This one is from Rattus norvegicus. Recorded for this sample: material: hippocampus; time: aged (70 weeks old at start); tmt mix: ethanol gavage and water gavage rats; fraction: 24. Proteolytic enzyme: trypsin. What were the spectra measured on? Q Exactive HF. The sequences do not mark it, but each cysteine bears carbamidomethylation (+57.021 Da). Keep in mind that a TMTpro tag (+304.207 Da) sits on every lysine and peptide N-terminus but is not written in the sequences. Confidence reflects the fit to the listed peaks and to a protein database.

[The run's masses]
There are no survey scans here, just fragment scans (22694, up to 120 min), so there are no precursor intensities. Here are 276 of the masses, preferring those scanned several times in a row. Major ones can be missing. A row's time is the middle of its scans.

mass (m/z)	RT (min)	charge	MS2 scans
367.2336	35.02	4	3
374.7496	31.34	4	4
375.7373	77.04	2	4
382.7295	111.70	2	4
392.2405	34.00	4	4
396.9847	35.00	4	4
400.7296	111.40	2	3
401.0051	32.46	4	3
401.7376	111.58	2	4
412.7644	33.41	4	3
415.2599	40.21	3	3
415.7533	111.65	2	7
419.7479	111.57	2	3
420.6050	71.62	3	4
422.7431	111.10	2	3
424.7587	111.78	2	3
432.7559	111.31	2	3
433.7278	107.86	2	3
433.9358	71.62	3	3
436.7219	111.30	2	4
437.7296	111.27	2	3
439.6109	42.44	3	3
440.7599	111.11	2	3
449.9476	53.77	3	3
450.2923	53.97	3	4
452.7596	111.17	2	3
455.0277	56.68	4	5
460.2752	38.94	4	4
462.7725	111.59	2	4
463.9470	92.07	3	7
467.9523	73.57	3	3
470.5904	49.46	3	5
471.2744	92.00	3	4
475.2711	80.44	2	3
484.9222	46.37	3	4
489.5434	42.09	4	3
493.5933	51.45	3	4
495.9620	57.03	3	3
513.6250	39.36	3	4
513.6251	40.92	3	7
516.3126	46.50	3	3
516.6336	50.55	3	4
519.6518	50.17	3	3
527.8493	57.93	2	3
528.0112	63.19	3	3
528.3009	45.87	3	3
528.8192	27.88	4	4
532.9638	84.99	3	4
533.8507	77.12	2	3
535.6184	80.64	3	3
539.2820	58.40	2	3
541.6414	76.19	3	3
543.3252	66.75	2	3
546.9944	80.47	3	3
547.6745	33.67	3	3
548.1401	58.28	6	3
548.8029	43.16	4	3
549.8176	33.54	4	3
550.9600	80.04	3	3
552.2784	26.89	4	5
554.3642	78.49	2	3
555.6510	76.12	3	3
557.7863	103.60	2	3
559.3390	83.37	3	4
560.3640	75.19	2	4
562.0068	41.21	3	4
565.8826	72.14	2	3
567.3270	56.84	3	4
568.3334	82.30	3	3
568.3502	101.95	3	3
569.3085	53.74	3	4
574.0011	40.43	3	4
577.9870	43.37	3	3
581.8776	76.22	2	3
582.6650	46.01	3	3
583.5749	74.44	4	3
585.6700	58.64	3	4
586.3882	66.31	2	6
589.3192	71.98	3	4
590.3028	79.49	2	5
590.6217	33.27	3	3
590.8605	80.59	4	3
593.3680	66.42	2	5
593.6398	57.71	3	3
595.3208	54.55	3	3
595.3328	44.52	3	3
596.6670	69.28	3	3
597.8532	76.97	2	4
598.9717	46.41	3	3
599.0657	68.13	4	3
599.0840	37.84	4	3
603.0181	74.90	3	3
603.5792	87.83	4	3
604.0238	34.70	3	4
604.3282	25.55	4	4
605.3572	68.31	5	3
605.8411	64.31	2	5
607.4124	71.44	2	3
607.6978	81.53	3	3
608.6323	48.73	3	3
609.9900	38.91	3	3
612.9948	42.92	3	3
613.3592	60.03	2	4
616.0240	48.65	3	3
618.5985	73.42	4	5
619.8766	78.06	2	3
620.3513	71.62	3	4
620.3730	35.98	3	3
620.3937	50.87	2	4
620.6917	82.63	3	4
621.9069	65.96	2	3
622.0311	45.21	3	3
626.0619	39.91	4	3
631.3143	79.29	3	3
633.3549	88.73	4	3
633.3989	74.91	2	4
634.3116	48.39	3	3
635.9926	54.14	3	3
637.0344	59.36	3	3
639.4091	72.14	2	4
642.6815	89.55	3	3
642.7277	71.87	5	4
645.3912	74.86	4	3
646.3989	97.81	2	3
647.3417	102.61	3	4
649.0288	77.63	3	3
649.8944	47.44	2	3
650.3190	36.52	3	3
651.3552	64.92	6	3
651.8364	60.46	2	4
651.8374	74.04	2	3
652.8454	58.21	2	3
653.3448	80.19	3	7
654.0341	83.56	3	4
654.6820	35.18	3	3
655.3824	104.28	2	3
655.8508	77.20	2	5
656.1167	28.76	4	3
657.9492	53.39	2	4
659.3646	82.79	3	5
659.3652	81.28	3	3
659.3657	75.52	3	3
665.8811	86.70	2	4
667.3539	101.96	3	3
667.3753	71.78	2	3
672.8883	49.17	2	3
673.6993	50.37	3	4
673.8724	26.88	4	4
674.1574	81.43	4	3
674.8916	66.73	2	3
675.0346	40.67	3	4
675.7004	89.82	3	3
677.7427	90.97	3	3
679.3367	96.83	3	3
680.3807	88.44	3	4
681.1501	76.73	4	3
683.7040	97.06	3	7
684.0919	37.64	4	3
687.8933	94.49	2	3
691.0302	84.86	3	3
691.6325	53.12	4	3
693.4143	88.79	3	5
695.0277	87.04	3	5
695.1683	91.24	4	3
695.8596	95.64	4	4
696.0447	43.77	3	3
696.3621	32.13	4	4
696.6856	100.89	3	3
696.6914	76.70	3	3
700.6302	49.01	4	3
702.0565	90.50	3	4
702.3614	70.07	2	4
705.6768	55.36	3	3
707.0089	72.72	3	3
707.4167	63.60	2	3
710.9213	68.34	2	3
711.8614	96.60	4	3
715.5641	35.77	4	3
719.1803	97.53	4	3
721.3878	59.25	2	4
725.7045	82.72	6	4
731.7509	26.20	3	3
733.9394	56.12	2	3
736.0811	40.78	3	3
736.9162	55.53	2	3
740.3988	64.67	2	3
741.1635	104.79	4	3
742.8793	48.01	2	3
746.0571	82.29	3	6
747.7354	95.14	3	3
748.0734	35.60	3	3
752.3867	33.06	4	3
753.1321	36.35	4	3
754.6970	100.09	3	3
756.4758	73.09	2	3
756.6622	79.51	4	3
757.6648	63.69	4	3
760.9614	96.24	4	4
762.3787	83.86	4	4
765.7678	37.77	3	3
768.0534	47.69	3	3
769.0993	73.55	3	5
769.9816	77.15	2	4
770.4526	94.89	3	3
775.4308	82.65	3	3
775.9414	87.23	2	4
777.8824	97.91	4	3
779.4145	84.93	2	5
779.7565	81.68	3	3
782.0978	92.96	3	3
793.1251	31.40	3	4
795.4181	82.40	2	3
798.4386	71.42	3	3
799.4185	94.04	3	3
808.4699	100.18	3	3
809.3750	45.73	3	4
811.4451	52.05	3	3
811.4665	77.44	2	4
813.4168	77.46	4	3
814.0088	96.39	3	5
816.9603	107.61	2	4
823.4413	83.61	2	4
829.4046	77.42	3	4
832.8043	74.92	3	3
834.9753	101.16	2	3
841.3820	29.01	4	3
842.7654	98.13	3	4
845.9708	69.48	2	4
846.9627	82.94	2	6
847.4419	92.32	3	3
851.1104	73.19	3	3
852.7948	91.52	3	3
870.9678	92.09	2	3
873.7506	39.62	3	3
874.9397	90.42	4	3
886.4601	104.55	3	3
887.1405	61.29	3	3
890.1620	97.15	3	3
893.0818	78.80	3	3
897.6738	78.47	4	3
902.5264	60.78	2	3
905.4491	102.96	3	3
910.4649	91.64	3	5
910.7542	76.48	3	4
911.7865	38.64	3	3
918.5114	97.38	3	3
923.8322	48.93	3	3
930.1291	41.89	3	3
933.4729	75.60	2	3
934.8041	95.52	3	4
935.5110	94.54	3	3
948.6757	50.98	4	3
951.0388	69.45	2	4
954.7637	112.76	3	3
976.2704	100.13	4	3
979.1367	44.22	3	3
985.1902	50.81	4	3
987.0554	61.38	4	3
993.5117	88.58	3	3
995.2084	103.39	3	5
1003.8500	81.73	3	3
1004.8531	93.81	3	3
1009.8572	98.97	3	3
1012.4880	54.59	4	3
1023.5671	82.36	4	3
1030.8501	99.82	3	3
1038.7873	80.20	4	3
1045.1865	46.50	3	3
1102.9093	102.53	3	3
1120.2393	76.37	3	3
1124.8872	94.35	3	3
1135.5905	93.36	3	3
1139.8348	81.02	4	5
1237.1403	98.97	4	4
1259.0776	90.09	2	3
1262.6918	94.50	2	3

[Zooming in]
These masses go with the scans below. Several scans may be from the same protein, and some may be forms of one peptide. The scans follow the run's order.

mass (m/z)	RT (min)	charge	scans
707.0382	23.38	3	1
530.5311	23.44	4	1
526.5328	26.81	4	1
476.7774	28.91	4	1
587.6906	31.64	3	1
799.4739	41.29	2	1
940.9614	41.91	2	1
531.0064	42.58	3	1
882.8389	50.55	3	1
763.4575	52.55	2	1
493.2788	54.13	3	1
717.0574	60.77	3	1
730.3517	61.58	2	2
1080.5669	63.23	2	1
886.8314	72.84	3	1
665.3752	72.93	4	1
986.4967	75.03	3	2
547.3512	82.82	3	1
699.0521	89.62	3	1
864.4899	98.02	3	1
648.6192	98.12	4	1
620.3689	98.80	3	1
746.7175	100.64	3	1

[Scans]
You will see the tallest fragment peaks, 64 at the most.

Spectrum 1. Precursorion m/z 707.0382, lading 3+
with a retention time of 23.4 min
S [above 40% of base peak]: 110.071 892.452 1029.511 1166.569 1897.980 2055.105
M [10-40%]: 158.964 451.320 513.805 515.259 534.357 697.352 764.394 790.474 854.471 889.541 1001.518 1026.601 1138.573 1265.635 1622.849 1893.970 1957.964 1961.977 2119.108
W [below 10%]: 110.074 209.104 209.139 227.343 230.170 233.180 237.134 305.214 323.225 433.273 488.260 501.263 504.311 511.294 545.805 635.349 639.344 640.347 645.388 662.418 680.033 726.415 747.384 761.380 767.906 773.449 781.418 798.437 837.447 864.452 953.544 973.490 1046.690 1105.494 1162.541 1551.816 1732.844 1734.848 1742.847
Peptide: QAMEQHHVQQM[Oxidation]K
How sure: confident, 99%
Competing matches: none
Protein: Myosin phosphatase Rho interacting protein (Mprip, A0A0G2JUR5)
Peak labels:
immonium H	110.07
int. HV-CO	209.14
int. HV	237.13
whole tag	305.21
b1	433.27
y1	451.32
b2	504.31
y6-CH4SO++	513.81
b6++	515.26
y2-CH4SO	534.36
y6++	545.81
b3	635.35
y3-CH4SO	662.42
b9++	697.35
y3	726.42
b10++	761.38
b4	764.39
y4-CH4SO	790.47
y4-NH3	837.45
y4	854.47
a5	864.45
y5-CH4SO	889.54
b5	892.45
y5	953.54
a6	1001.52
y6-CH4SO	1026.60
b6	1029.51
a7	1138.57
b7	1166.57
b8	1265.64
y11-CH4SO	1622.85
precursor	2119.11

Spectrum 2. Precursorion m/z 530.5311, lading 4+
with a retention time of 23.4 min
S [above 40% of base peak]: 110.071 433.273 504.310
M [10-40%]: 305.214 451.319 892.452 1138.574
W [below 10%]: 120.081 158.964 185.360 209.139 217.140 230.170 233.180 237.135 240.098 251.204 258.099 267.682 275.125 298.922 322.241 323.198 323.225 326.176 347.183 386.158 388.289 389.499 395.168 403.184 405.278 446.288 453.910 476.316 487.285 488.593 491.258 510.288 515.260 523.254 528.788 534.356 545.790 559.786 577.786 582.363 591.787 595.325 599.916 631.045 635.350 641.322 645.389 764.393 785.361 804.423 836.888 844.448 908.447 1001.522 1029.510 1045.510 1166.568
Same neutral mass as scan 1, at another charge and at about the same time. The peaks in common include scan 1's b2, b3, b4, b5, b6, b6++, b7 and y1.
Peptide: QAMEQHHVQQM[Oxidation]K
How sure: possible, 55%
Competing matches: QAM[Oxidation]EQHHVQQMK (unlikely, 25%); QAMEQHH[Oxidation]VQQMK (unlikely, 15%); QAMEQH[Oxidation]HVQQMK (unlikely, 5%)
Too few site-determining ions to place the modification firmly.
Protein: Myosin phosphatase Rho interacting protein (Mprip, A0A0G2JUR5)
Peak labels (first sequence):
immonium H	110.07
int. HV-CO	209.14
int. HV	237.14
int. HH	275.13
whole tag	305.21
int. EQH	395.17
int. QHH	403.18
a1	405.28
b1	433.27
y1	451.32
a2	476.32
b2-NH3	487.29
b2	504.31
b6++	515.26
y2-CH4SO	534.36
b3	635.35
b4	764.39
b5	892.45
b6	1029.51
a7	1138.57
b7	1166.57

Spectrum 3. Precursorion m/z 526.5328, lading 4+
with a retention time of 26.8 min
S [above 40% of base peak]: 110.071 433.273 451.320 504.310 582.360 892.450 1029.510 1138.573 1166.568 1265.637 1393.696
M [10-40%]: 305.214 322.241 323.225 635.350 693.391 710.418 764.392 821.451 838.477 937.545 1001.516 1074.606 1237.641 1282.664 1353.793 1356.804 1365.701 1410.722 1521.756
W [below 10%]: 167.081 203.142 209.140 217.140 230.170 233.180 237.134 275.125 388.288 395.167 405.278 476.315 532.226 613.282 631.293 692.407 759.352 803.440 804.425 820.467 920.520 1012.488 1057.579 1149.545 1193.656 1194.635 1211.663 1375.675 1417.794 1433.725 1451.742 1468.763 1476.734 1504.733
Compared with scan 1, the neutral mass is about 15.99 Da lighter. The peaks in common include scan 1's b2, b3, b4, b5, b6, b7, b8 and y1. Moved by the same mass: scan 1's y3 to 710.42, y4 to 838.48, y5 to 937.55.
Peptide: QAMEQHHVQQMK
How sure: confident, 99%
Competing matches: none
Protein: Myosin phosphatase Rho interacting protein (Mprip, A0A0G2JUR5)
Peak labels:
immonium H	110.07
int. HV-CO	209.14
int. HV	237.13
int. HH	275.13
whole tag	305.21
int. EQH	395.17
a1	405.28
b1	433.27
y1	451.32
a2	476.32
b2	504.31
int. EQHH	532.23
y2	582.36
b3	635.35
y3-H2O	692.41
y3-NH3	693.39
y3	710.42
b4	764.39
y4-H2O	820.47
y4-NH3	821.45
y4	838.48
b5	892.45
y5-NH3	920.52
y5	937.55
a6	1001.52
b6-NH3	1012.49
b6	1029.51
y6-NH3	1057.58
y6	1074.61
a7	1138.57
b7-NH3	1149.55
b7	1166.57
y7-NH3	1194.64
y7	1211.66
a8	1237.64
b8	1265.64
a9	1365.70
b9-H2O	1375.68
b9	1393.70
y9-NH3	1451.74
y9	1468.76
b10-NH3	1504.73
b10	1521.76

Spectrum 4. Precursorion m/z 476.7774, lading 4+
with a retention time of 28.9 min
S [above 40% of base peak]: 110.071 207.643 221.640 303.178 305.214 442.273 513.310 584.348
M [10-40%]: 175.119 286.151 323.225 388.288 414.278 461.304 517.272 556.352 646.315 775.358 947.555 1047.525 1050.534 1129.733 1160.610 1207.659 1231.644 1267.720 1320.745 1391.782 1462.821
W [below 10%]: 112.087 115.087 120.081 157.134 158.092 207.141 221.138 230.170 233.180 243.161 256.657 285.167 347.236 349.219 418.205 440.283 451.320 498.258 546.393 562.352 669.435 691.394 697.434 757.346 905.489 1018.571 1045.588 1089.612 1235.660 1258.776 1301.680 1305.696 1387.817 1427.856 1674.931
Peptide: HAALKEEVDQR
How sure: confident, 99%
Competing matches: none
Protein: Spectrin, beta, non-erythrocytic 4 (Sptbn4, A0A0G2K677)
Peak labels:
immonium H	110.07
immonium R-NH3	112.09
y1-NH3	158.09
y1	175.12
b1++	221.64
y2-H2O	285.17
y2-NH3	286.15
y2	303.18
whole tag	305.21
b4++	349.22
a1	414.28
y3	418.21
b1	442.27
b2	513.31
y4	517.27
int. LK	546.39
a3	556.35
int. KE	562.35
b3	584.35
y5	646.32
a4	669.44
int. KEE	691.39
b4	697.43
y6-H2O	757.35
y6	775.36
b5	1129.73
y7	1207.66
b6	1258.78
y8	1320.75
b7	1387.82
y9	1391.78
y10	1462.82

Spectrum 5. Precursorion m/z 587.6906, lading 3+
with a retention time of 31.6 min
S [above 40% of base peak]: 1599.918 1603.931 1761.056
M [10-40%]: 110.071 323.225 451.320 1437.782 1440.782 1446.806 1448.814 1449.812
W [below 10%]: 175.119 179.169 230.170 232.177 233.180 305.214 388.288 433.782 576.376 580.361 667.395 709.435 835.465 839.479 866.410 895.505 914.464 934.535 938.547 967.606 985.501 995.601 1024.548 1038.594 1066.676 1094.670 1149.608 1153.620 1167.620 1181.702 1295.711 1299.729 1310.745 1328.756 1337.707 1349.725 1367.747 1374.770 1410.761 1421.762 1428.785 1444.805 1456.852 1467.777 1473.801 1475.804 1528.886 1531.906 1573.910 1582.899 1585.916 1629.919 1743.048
Peptide: KEEVSEK
How sure: probable, 90%
Competing matches: none
Protein: Spectrin, beta, non-erythrocytic 4 (Sptbn4, A0A0G2K677)
Peak labels:
whole tag	305.21
b2++	433.78
y1	451.32
y2	580.36
y3	667.40
y5	895.51
a3	967.61
b3	995.60
y6	1024.55
a4	1066.68
b4	1094.67
b5	1181.70
b6	1310.75
precursor	1761.06

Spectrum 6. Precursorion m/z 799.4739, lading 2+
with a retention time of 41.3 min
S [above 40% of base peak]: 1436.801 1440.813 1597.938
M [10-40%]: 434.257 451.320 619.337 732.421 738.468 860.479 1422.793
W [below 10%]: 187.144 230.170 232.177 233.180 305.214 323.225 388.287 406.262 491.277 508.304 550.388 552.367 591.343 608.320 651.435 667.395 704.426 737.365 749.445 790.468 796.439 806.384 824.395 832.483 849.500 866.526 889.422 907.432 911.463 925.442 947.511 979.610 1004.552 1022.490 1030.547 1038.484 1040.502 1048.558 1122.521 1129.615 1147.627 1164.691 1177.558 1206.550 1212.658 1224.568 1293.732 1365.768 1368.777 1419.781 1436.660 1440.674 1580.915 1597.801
Peptide: EGQLQSTVK
How sure: confident, 99%
Competing matches: none
Protein: Myosin phosphatase Rho interacting protein (Mprip, A0A0G2JUR5)
Peak labels:
whole tag	305.21
a1	406.26
b1	434.26
y1	451.32
b2	491.28
y2	550.39
a3	591.34
b3	619.34
y3	651.44
a4	704.43
b4	732.42
y4	738.47
precursor-H2O++	790.47
a5	832.48
y5-NH3	849.50
b5	860.48
y5	866.53
b6	947.51
y6	979.61
b7-H2O	1030.55
b7	1048.56
b8-H2O	1129.62
b8	1147.63
y8	1164.69
precursor	1597.94

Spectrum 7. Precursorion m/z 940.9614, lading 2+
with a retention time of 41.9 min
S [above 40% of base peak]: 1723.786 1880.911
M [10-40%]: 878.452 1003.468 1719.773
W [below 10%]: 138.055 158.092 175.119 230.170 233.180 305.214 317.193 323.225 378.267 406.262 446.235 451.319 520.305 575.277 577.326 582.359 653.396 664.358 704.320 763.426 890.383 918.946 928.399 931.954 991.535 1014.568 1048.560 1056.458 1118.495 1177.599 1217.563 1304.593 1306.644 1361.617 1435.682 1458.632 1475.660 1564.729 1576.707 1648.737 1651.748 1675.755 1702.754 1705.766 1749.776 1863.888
Peptide: TNGSVDLGEEEEAAR
How sure: confident, 99%
Competing matches: none
Protein: 55 kDa erythrocyte membrane protein (Mpp1, Q6F6B2)
Peak labels:
y1-NH3	158.09
y1	175.12
whole tag	305.21
y3	317.19
a1	378.27
b1	406.26
y4	446.24
b2	520.31
y5	575.28
b3	577.33
b4	664.36
y6	704.32
b5	763.43
b6	878.45
y8	890.38
precursor-H2O++	931.95
b7	991.54
y9	1003.47
b8	1048.56
y10	1118.50
b9	1177.60
y11	1217.56
y12	1304.59
b10	1306.64
y13	1361.62
b11	1435.68
y14-NH3	1458.63
y14	1475.66
b12	1564.73
precursor	1880.91

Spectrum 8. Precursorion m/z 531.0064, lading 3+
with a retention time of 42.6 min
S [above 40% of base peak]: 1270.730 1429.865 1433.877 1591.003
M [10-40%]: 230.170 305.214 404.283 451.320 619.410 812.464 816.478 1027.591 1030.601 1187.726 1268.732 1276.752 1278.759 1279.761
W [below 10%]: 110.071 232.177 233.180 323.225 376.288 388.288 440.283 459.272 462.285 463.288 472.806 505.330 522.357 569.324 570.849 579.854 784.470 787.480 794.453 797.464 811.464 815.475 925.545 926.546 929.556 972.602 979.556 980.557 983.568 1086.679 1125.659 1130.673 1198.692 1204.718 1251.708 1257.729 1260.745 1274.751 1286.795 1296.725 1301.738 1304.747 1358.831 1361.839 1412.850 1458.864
Peptide: unidentified

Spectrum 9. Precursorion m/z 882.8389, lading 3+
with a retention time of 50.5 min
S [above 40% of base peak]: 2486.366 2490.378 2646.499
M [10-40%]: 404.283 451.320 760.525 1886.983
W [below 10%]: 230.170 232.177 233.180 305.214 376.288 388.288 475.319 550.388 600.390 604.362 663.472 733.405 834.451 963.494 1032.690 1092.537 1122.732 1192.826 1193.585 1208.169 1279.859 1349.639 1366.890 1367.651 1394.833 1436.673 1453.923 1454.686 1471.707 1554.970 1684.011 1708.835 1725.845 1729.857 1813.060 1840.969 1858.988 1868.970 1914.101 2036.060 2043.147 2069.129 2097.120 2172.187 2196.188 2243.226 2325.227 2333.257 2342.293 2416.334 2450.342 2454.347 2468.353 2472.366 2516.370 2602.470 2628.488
Peptide: VAEETEETSSSKPLVK
How sure: confident, 99%
Competing matches: none
Protein: Craniofacial development protein 1 (Cfdp1, Q75UQ2)
Peak labels:
whole tag	305.21
a1	376.29
b1	404.28
y1	451.32
b2	475.32
y2	550.39
b3	604.36
y3	663.47
b4	733.41
y4	760.53
b5	834.45
b6	963.49
b7	1092.54
y5	1192.83
b8	1193.59
y6	1279.86
b10-H2O	1349.64
y7	1366.89
b10	1367.65
b11-H2O	1436.67
y8	1453.92
b11	1454.69
y9	1554.97
y10	1684.01
y11	1813.06
a12	1858.99
b12-H2O	1868.97
b12	1886.98
y12	1914.10
y13	2043.15
a14	2069.13
b14	2097.12
y14	2172.19
b15	2196.19
y15	2243.23
precursor	2646.50

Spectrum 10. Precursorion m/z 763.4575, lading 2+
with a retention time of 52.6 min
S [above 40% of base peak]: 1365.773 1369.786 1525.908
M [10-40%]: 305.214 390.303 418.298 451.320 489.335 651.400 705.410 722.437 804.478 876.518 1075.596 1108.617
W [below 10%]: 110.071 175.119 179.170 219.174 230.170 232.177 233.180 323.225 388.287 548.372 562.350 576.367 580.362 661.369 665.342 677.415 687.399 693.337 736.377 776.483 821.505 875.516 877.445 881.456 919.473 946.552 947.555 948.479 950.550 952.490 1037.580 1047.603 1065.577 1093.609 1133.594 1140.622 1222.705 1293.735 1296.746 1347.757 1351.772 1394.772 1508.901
Peptide: IASEVAAEK
How sure: confident, 99%
Competing matches: none
Protein: Glycerol-3-phosphate dehydrogenase [NAD(+)] (Gpd1l, D3ZAP9)
Peak labels:
whole tag	305.21
a1	390.30
b1	418.30
y1	451.32
b2	489.34
a3	548.37
y2-H2O	562.35
b3	576.37
y2	580.36
y3	651.40
a4	677.42
b4-H2O	687.40
b4	705.41
y4	722.44
a5	776.48
b5	804.48
y5	821.51
b6	875.52
b6 isotope	876.52
b7	946.55
y6	950.55
y7	1037.58
a8	1047.60
b8	1075.60
y8	1108.62
precursor	1525.91

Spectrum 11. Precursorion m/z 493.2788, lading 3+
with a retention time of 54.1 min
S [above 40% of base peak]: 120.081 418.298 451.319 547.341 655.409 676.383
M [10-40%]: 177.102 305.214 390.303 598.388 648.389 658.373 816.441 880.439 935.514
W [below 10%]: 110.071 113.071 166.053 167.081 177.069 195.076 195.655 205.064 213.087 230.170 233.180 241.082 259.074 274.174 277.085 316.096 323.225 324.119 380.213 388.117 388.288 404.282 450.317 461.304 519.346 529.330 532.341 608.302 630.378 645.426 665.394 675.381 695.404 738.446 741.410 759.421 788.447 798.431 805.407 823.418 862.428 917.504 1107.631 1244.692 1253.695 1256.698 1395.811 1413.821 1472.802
Peptide: LEEM[Oxidation]GFK
How sure: probable, 90%
Competing matches: IEEM[Oxidation]GFK (unlikely, 5%)
Mass alone cannot separate the I and L versions.
Protein: Septin-11 (Septin11, B3GNI6)
Peak labels (first sequence):
immonium F	120.08
int. M[Oxidation]G-CO	177.07
int. M[Oxidation]G	205.06
int. EM[Oxidation]-H2O	259.07
int. EM[Oxidation]	277.09
whole tag	305.21
a1	390.30
b1	418.30
y1	451.32
a2	519.35
b2-H2O	529.33
b2	547.34
y2	598.39
a3	648.39
y3	655.41
b3-H2O	658.37
b3	676.38
y4-CH4SO	738.45
b4-CH4SO	759.42
b4-H2O	805.41
b5-CH4SO	816.44
b4	823.42
b5-H2O	862.43
b5	880.44

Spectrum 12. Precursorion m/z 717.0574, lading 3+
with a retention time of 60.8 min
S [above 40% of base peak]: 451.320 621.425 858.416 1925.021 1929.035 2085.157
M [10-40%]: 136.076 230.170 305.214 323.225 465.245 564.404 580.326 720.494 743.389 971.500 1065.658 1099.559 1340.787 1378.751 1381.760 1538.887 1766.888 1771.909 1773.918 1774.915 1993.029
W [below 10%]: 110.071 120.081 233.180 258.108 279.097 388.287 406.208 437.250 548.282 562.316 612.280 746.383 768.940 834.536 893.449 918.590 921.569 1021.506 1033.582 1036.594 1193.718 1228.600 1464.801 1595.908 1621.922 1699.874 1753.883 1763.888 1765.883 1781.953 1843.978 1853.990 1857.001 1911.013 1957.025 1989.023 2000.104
Peptide: SSTYDLQESNVGLK
How sure: confident, 99%
Competing matches: none
Protein: a variant or close relative of Septin-11 (Septin11, B3GNI6)
Peak labels:
immonium Y	136.08
whole tag	305.21
y1	451.32
b3-H2O	562.32
y2	564.40
b3	580.33
y3	621.43
y4	720.49
b4	743.39
y5	834.54
b5	858.42
y6	921.57
b6	971.50
y7-NH3	1033.58
b7	1099.56
b8	1228.60

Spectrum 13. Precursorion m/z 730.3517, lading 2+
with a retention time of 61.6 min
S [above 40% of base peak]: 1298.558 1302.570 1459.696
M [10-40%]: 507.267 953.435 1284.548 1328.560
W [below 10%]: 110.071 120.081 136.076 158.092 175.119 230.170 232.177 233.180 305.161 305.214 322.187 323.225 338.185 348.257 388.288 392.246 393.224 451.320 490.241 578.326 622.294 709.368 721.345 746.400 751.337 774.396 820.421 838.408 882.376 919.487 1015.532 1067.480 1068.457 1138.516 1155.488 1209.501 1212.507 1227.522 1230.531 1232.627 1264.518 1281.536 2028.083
Peptide: SWMEDNAFR
How sure: confident, 99%
Competing matches: none
Protein: Cytoplasmic polyadenylation element binding protein 3 (Cpeb3, D4AD99)
Peak labels:
immonium F	120.08
y1-NH3	158.09
y1	175.12
y2-NH3	305.16
whole tag	305.21
y2	322.19
b1	392.25
y3	393.22
y4-NH3	490.24
y4	507.27
b2	578.33
y5	622.29
b3	709.37
precursor-H2O++	721.35
y6	751.34
b4	838.41
y7	882.38
b5	953.44
b6	1067.48
y8	1068.46
b7	1138.52
precursor	1459.70

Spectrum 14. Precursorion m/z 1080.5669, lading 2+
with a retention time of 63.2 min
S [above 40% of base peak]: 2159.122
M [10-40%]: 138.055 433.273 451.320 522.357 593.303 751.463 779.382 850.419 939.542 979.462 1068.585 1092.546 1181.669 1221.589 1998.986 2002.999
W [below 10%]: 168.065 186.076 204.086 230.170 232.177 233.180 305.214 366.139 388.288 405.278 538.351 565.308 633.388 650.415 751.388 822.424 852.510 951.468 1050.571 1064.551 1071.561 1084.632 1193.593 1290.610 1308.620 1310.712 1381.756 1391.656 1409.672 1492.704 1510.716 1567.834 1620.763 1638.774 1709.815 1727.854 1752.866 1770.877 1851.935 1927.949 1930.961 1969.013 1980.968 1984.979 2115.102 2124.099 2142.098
Peptide: QCWAELESTTQAK
How sure: confident, 99%
Competing matches: none
Protein: Spectrin, beta, non-erythrocytic 4 (Sptbn4, A0A0G2K677)
Peak labels:
whole tag	305.21
a1	405.28
b1	433.27
y1	451.32
y2	522.36
a2	565.31
b2	593.30
y3-NH3	633.39
y3	650.42
a3	751.39
y4	751.46
b3	779.38
a4	822.42
b4	850.42
y5	852.51
y6	939.54
a5	951.47
b5	979.46
y7-H2O	1050.57
a6	1064.55
y7	1068.59
precursor-H2O++	1071.56
b6	1092.55
y8	1181.67
a7	1193.59
b7	1221.59
b8-H2O	1290.61
b8	1308.62
y9	1310.71
y10	1381.76
b9-H2O	1391.66
b9	1409.67
b10-H2O	1492.70
b10	1510.72
y11	1567.83
b11-H2O	1620.76
b11	1638.77
b12	1709.82
y12	1727.85

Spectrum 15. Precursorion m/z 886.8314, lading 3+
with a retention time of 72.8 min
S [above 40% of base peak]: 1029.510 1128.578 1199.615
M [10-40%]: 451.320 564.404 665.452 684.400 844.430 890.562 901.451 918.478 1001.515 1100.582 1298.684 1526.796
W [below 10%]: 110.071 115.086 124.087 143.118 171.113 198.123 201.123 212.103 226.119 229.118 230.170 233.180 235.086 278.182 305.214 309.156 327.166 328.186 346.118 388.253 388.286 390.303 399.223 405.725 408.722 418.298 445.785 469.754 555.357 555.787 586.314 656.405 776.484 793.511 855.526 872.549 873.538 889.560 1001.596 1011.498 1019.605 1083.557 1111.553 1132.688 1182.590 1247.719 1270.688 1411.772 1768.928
Peptide: IHECGQVAVLDIEPQTLK
How sure: confident, 99%
Competing matches: none
Protein: 55 kDa erythrocyte membrane protein (Mpp1, Q6F6B2)
Peak labels:
immonium H	110.07
int. VA-CO	143.12
int. VA	171.11
int. PQ-CO	198.12
int. LD-CO	201.12
int. PQ	226.12
int. LD	229.12
b2++	278.18
whole tag	305.21
int. PQT-H2O	309.16
int. PQT	327.17
int. VLD	328.19
int. CGQ	346.12
y4-H2O++	388.25
a1	390.30
int. AVLD	399.22
b1	418.30
y5++	445.79
y1	451.32
b2	555.36
b7-H2O++	555.79
y2	564.40
a3	656.41
y3	665.45
b3	684.40
y4-NH3	776.48
y4	793.51
b4	844.43
y5-H2O	872.55
y5-NH3	873.54
y5	890.56
b5	901.45
a6	1001.52
y6-H2O	1001.60
b6-H2O	1011.50
y6	1019.61
b6	1029.51
a7	1100.58
b7-NH3	1111.55
b7	1128.58
y7	1132.69
b8-NH3	1182.59
b8	1199.62
y8	1247.72
a9	1270.69
b9	1298.68
b10	1411.77
b11	1526.80
b13	1768.93

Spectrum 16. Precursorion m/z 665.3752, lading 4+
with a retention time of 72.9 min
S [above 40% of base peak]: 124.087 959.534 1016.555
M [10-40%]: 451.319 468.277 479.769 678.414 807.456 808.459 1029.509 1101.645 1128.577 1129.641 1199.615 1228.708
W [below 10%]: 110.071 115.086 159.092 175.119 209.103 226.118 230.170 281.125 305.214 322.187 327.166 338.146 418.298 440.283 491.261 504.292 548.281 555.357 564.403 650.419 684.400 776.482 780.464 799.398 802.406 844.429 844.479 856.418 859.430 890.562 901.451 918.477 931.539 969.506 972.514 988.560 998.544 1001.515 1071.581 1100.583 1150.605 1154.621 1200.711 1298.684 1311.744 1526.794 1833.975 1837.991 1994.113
The same neutral mass as scan 15, at another charge and at about the same time. Recurring here: that scan's b6, b7, b8, b9, b11, y1, y2 and y5.
Peptide: IHECGQVAVLDIEPQTLK
How sure: confident, 99%
Competing matches: none
Protein: 55 kDa erythrocyte membrane protein (Mpp1, Q6F6B2)
Peak labels:
immonium H	110.07
whole tag	305.21
int. PQT	327.17
b1	418.30
y1	451.32
b2	555.36
y2	564.40
b3	684.40
y4-NH3	776.48
b4	844.43
y5	890.56
b5	901.45
a6	1001.52
b6	1029.51
a7	1100.58
b7	1128.58
b8	1199.62
b9	1298.68
b11	1526.79

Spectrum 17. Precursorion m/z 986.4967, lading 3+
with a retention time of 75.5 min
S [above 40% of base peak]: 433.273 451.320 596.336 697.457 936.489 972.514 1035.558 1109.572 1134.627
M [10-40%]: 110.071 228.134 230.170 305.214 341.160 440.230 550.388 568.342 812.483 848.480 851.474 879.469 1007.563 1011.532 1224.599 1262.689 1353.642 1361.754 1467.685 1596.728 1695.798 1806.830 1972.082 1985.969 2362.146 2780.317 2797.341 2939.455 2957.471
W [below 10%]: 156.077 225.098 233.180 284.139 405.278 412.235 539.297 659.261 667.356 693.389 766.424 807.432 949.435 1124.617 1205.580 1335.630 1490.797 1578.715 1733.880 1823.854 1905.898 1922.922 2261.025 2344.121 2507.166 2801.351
Peptide: QYPWGVVQVENEN[Deamidated]HCDFVK
How sure: confident, 99%
Competing matches: none
Protein: Septin-11 (Septin11, B3GNI6) (or a close relative)
Peak labels:
immonium H	110.07
int. VQ	228.13
int. PW	284.14
whole tag	305.21
int. PWG	341.16
a1	405.28
b1	433.27
int. PWGV	440.23
y1	451.32
int. PWGVV	539.30
y2	550.39
a2	568.34
b2	596.34
int. PWGVVQ	667.36
b3	693.39
y3	697.46
y4	812.48
a4	851.47
b4	879.47
b5	936.49
y5	972.51
a6	1007.56
b6	1035.56
y6	1109.57
b7	1134.63
y7	1224.60
b8	1262.69
y8-H2O	1335.63
y8	1353.64
b9	1361.75
y9	1467.69
b10	1490.80
y10-H2O	1578.72
y10	1596.73
y11	1695.80
b12	1733.88
y12-NH3	1806.83
y12	1823.85
y13-NH3	1905.90
y13	1922.92
b14	1985.97
b16	2261.03
y17-H2O	2344.12
y17	2362.15
b18	2507.17
precursor	2957.47

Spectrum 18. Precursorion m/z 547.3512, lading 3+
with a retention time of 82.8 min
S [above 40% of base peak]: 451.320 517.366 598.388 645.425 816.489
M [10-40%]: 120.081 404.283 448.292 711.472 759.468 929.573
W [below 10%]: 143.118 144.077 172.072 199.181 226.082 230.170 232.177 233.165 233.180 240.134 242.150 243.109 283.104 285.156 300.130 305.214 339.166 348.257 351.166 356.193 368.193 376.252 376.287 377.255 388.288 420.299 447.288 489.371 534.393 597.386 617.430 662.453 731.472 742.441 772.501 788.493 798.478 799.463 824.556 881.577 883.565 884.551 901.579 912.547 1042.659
Peptide: VLQNGLLFK
How sure: probable, 90%
Competing matches: VIQNGILFK (unlikely, 10%)
Mass alone cannot separate the I and L versions.
Protein: Glycerol-3-phosphate dehydrogenase [NAD(+)] (Gpd1l, D3ZAP9)
Peak labels (first sequence):
immonium F	120.08
int. NG-CO	144.08
int. NG	172.07
int. LQ	242.15
int. QN	243.11
int. NGL	285.16
int. QNG	300.13
whole tag	305.21
int. LQN	356.19
a1	376.29
b1	404.28
y1	451.32
a2	489.37
b2	517.37
y2	598.39
a3	617.43
b3	645.43
y3	711.47
a4	731.47
b4-NH3	742.44
b4	759.47
a5	788.49
b5-H2O	798.48
b5-NH3	799.46
b5	816.49
y4	824.56
y5	881.58
a6	901.58
b6-NH3	912.55
b6	929.57
b7	1042.66

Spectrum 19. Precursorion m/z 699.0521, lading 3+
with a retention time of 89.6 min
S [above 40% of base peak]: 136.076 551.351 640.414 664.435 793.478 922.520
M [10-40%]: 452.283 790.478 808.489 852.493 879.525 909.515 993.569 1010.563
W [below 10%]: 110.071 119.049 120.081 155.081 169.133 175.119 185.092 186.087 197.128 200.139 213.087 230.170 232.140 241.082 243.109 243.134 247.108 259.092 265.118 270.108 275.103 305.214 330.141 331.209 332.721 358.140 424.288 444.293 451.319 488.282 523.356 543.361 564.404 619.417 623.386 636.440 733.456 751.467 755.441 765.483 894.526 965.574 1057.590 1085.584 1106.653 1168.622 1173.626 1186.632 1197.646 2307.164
Peptide: FVIEEYTGPDPVLVGR
How sure: confident, 99%
Competing matches: none
Protein: Cadherin 11 (Cdh11, F1MAH6)
Peak labels:
immonium F	120.08
immonium Y	136.08
int. GP	155.08
int. PV-CO	169.13
y1	175.12
int. PD-CO	185.09
int. PV	197.13
int. PD	213.09
y2	232.14
int. EE-H2O	241.08
int. IE	243.13
int. YT-H2O	247.11
int. EE	259.09
int. YT	265.12
int. GPD	270.11
whole tag	305.21
y3	331.21
a1	424.29
y4	444.29
b1	452.28
a2	523.36
y5	543.36
b2	551.35
y6-NH3	623.39
a3	636.44
y6	640.41
b3	664.44
y7	755.44
a4	765.48
b4	793.48
y8	852.49
a5	894.53
y9	909.52
b5	922.52
y10	1010.56
a6	1057.59
b6	1085.58
b7-H2O	1168.62
y11	1173.63
b7	1186.63

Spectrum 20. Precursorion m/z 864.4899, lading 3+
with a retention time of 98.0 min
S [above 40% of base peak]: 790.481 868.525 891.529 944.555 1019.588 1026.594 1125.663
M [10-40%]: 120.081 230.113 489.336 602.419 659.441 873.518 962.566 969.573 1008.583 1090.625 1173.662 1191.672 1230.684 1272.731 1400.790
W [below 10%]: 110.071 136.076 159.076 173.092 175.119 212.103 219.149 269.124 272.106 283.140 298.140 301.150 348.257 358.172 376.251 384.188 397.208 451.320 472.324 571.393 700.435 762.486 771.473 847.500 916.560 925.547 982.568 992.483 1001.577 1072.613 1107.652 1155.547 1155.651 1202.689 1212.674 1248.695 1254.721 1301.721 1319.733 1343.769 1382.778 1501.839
Peptide: ALIGMTAGATGAFVGTPAEVALIR
How sure: confident, 99%
Competing matches: none
Protein: a variant or close relative of Mitochondrial 2-oxoglutarate/malate carrier protein (Slc25a11, P97700)
Peak labels:
immonium F	120.08
int. TG	159.08
int. TA	173.09
y1	175.12
int. TAG-H2O	212.10
int. TAG	230.11
int. PAE	298.14
int. TAGA	301.15
a1	348.26
b1	376.25
int. PAEV	397.21
y4	472.32
b2	489.34
y5	571.39
b3	602.42
b4	659.44
y6	700.44
a5	762.49
y7	771.47
b5	790.48
y8	868.53
b6-H2O	873.52
b6	891.53
b7-H2O	944.56
b7	962.57
y9	969.57
b8-H2O	1001.58
y10-H2O	1008.58
b8	1019.59
y10	1026.59
b9-H2O	1072.61
b9	1090.63
y11-H2O	1107.65
y11	1125.66
b10-H2O	1173.66
b10	1191.67
b11-H2O	1230.68
b11	1248.70
y12-H2O	1254.72
y12	1272.73
b12-H2O	1301.72
b12	1319.73
y13	1343.77
y14-H2O	1382.78
y14	1400.79
y15	1501.84

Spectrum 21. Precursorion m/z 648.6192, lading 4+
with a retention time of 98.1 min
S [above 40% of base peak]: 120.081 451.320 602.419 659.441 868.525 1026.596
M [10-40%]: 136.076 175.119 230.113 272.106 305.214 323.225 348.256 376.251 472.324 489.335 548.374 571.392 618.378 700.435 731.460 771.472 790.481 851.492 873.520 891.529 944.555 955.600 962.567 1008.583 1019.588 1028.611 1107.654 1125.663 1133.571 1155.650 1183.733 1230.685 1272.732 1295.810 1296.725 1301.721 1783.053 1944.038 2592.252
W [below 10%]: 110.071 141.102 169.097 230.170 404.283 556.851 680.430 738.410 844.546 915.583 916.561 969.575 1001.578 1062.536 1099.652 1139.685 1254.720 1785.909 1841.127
The same neutral mass as scan 20, at another charge and at about the same time. Shared peaks include scan 20's y5, y6, y7, y8, y9, y10, y11 and y12.
Peptide: ALIGMTAGATGAFVGTPAEVALIR
How sure: confident, 99%
Competing matches: none
Protein: a variant or close relative of Mitochondrial 2-oxoglutarate/malate carrier protein (Slc25a11, P97700)
Peak labels:
immonium F	120.08
int. PA-CO	141.10
int. PA	169.10
y1	175.12
int. TAG	230.11
whole tag	305.21
a1	348.26
b1	376.25
y4	472.32
b2	489.34
y5	571.39
b3	602.42
b4	659.44
y6	700.44
y7	771.47
b5	790.48
y8-NH3	851.49
y8	868.53
b6-H2O	873.52
b6	891.53
b7-H2O	944.56
b7	962.57
y9	969.58
b8-H2O	1001.58
y10-H2O	1008.58
b8	1019.59
y10	1026.60
y11-H2O	1107.65
y11	1125.66
b11-H2O	1230.69
y12-H2O	1254.72
y12	1272.73
b12-H2O	1301.72

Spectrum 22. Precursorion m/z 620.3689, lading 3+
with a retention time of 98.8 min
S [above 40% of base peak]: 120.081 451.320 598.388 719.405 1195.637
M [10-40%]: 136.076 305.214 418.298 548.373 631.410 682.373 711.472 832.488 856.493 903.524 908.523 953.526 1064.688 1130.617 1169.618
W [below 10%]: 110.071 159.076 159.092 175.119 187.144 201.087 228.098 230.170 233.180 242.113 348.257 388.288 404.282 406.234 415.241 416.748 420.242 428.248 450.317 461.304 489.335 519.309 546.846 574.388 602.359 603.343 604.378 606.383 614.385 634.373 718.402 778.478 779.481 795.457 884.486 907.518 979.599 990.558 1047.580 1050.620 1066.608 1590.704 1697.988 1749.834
Peptide: LWDLASGTLFK
How sure: confident, 99%
Competing matches: none
Protein: TATA-box binding protein associated factor 5 like 1 (Taf5l1, A0ABK0M2M1)
Peak labels:
immonium F	120.08
int. AS	159.08
immonium W	159.09
whole tag	305.21
b1	418.30
y1	451.32
y2	598.39
b2	604.38
y3	711.47
b3	719.41
b4	832.49
b5	903.52
b6	990.56
b7	1047.58
b8-H2O	1130.62

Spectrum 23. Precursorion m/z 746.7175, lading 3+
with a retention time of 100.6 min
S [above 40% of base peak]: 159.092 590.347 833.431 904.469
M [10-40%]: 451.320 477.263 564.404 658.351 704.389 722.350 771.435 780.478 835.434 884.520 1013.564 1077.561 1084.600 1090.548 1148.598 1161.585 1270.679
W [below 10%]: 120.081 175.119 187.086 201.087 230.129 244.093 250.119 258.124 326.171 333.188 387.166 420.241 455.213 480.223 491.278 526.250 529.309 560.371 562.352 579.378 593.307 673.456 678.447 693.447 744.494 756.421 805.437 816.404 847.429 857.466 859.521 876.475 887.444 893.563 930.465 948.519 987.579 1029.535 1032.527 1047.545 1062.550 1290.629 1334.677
Peptide: DGLNEAWAELLELM[Oxidation]GTR
How sure: confident, 99%
Competing matches: none
Protein: Spectrin, beta, non-erythrocytic 4 (Sptbn4, A0A0G2K677)
Peak labels:
immonium W	159.09
y1	175.12
int. EA	201.09
int. AW-CO	230.13
int. NE	244.09
int. AW	258.12
y3	333.19
int. EAW	387.17
b1	420.24
b2	477.26
y4	480.22
y5-CH4SO	529.31
a3	562.35
b3	590.35
y5	593.31
y6-CH4SO	658.35
b4	704.39
y6	722.35
y7-CH4SO	771.44
a5	805.44
b5-NH3	816.40
b5	833.43
y7	835.43
a6	876.48
y8-CH4SO	884.52
b6-NH3	887.44
b6	904.47
y8	948.52
y9-CH4SO	1013.56
a7	1062.55
y9	1077.56
y10-CH4SO	1084.60
b7	1090.55
y10	1148.60
b8	1161.59
y11-CH4SO	1270.68
b9	1290.63
y11	1334.68
Another precursor seems to contribute: GEVPCTVTTAFPLDEAVLSELK, charge 4, m/z 746.91; its peaks: y1 451.32, b2 491.28, y2 564.40, y3 693.45, y4 780.48, b5 847.43, y5 893.56, b7 1047.55

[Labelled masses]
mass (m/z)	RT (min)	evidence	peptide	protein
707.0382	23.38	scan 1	QAMEQHHVQQM[Oxidation]K	Mprip
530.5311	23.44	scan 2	QAMEQHHVQQM[Oxidation]K (site uncertain)	Mprip
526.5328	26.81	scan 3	QAMEQHHVQQMK	Mprip
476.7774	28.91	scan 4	HAALKEEVDQR	Sptbn4
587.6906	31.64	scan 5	KEEVSEK	Sptbn4
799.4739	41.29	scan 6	EGQLQSTVK	Mprip
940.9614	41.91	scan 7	TNGSVDLGEEEEAAR	Mpp1
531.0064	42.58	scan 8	no label	-
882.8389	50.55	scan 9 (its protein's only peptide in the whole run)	VAEETEETSSSKPLVK	Cfdp1 (rests on one peptide)
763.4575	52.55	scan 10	IASEVAAEK	Gpd1l
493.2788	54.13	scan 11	LEEM[Oxidation]GFK	Septin11
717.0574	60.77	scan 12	SSTYDLQESNVGLK	a variant or close relative of Septin11
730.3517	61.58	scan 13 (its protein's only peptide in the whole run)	SWMEDNAFR	Cpeb3 (rests on one peptide)
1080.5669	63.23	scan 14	QCWAELESTTQAK	Sptbn4
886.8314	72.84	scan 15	IHECGQVAVLDIEPQTLK	Mpp1
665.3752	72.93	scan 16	IHECGQVAVLDIEPQTLK	Mpp1
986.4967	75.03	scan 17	QYPWGVVQVENEN[Deamidated]HCDFVK	Septin11 (or a close relative)
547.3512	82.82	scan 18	VLQNGLLFK	Gpd1l
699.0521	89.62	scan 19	FVIEEYTGPDPVLVGR	Cdh11
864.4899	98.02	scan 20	ALIGMTAGATGAFVGTPAEVALIR	a variant or close relative of Slc25a11
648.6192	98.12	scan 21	ALIGMTAGATGAFVGTPAEVALIR	a variant or close relative of Slc25a11
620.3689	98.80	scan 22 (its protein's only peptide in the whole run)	LWDLASGTLFK	Taf5l1 (rests on one peptide)
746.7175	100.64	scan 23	DGLNEAWAELLELM[Oxidation]GTR	Sptbn4

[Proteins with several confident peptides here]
- Scans 1, 2, 3 and 6: 2 peptides of Myosin phosphatase Rho interacting protein (Mprip, A0A0G2JUR5). These scans cover residues 1301-1309 and 1987-1998 of its 2428 residues.
- Scans 4, 5, 14 and 23: 4 peptides of Spectrin, beta, non-erythrocytic 4 (Sptbn4, A0A0G2K677). These scans cover residues 1176-1186, 1434-1446, 1854-1870 and 2074-2080 of its 2609 residues.
- Scans 7, 15 and 16: 2 peptides of 55 kDa erythrocyte membrane protein (Mpp1, Q6F6B2). These scans cover residues 54-68 and 370-387 of its 467 residues.
- Scans 10 and 18: 2 peptides of Glycerol-3-phosphate dehydrogenase [NAD(+)] (Gpd1l, D3ZAP9). These scans cover residues 154-162 and 172-180 of its 351 residues.
- Scans 11, 12 and 17: 3 peptides of Septin-11 (Septin11, B3GNI6) or of its close relatives.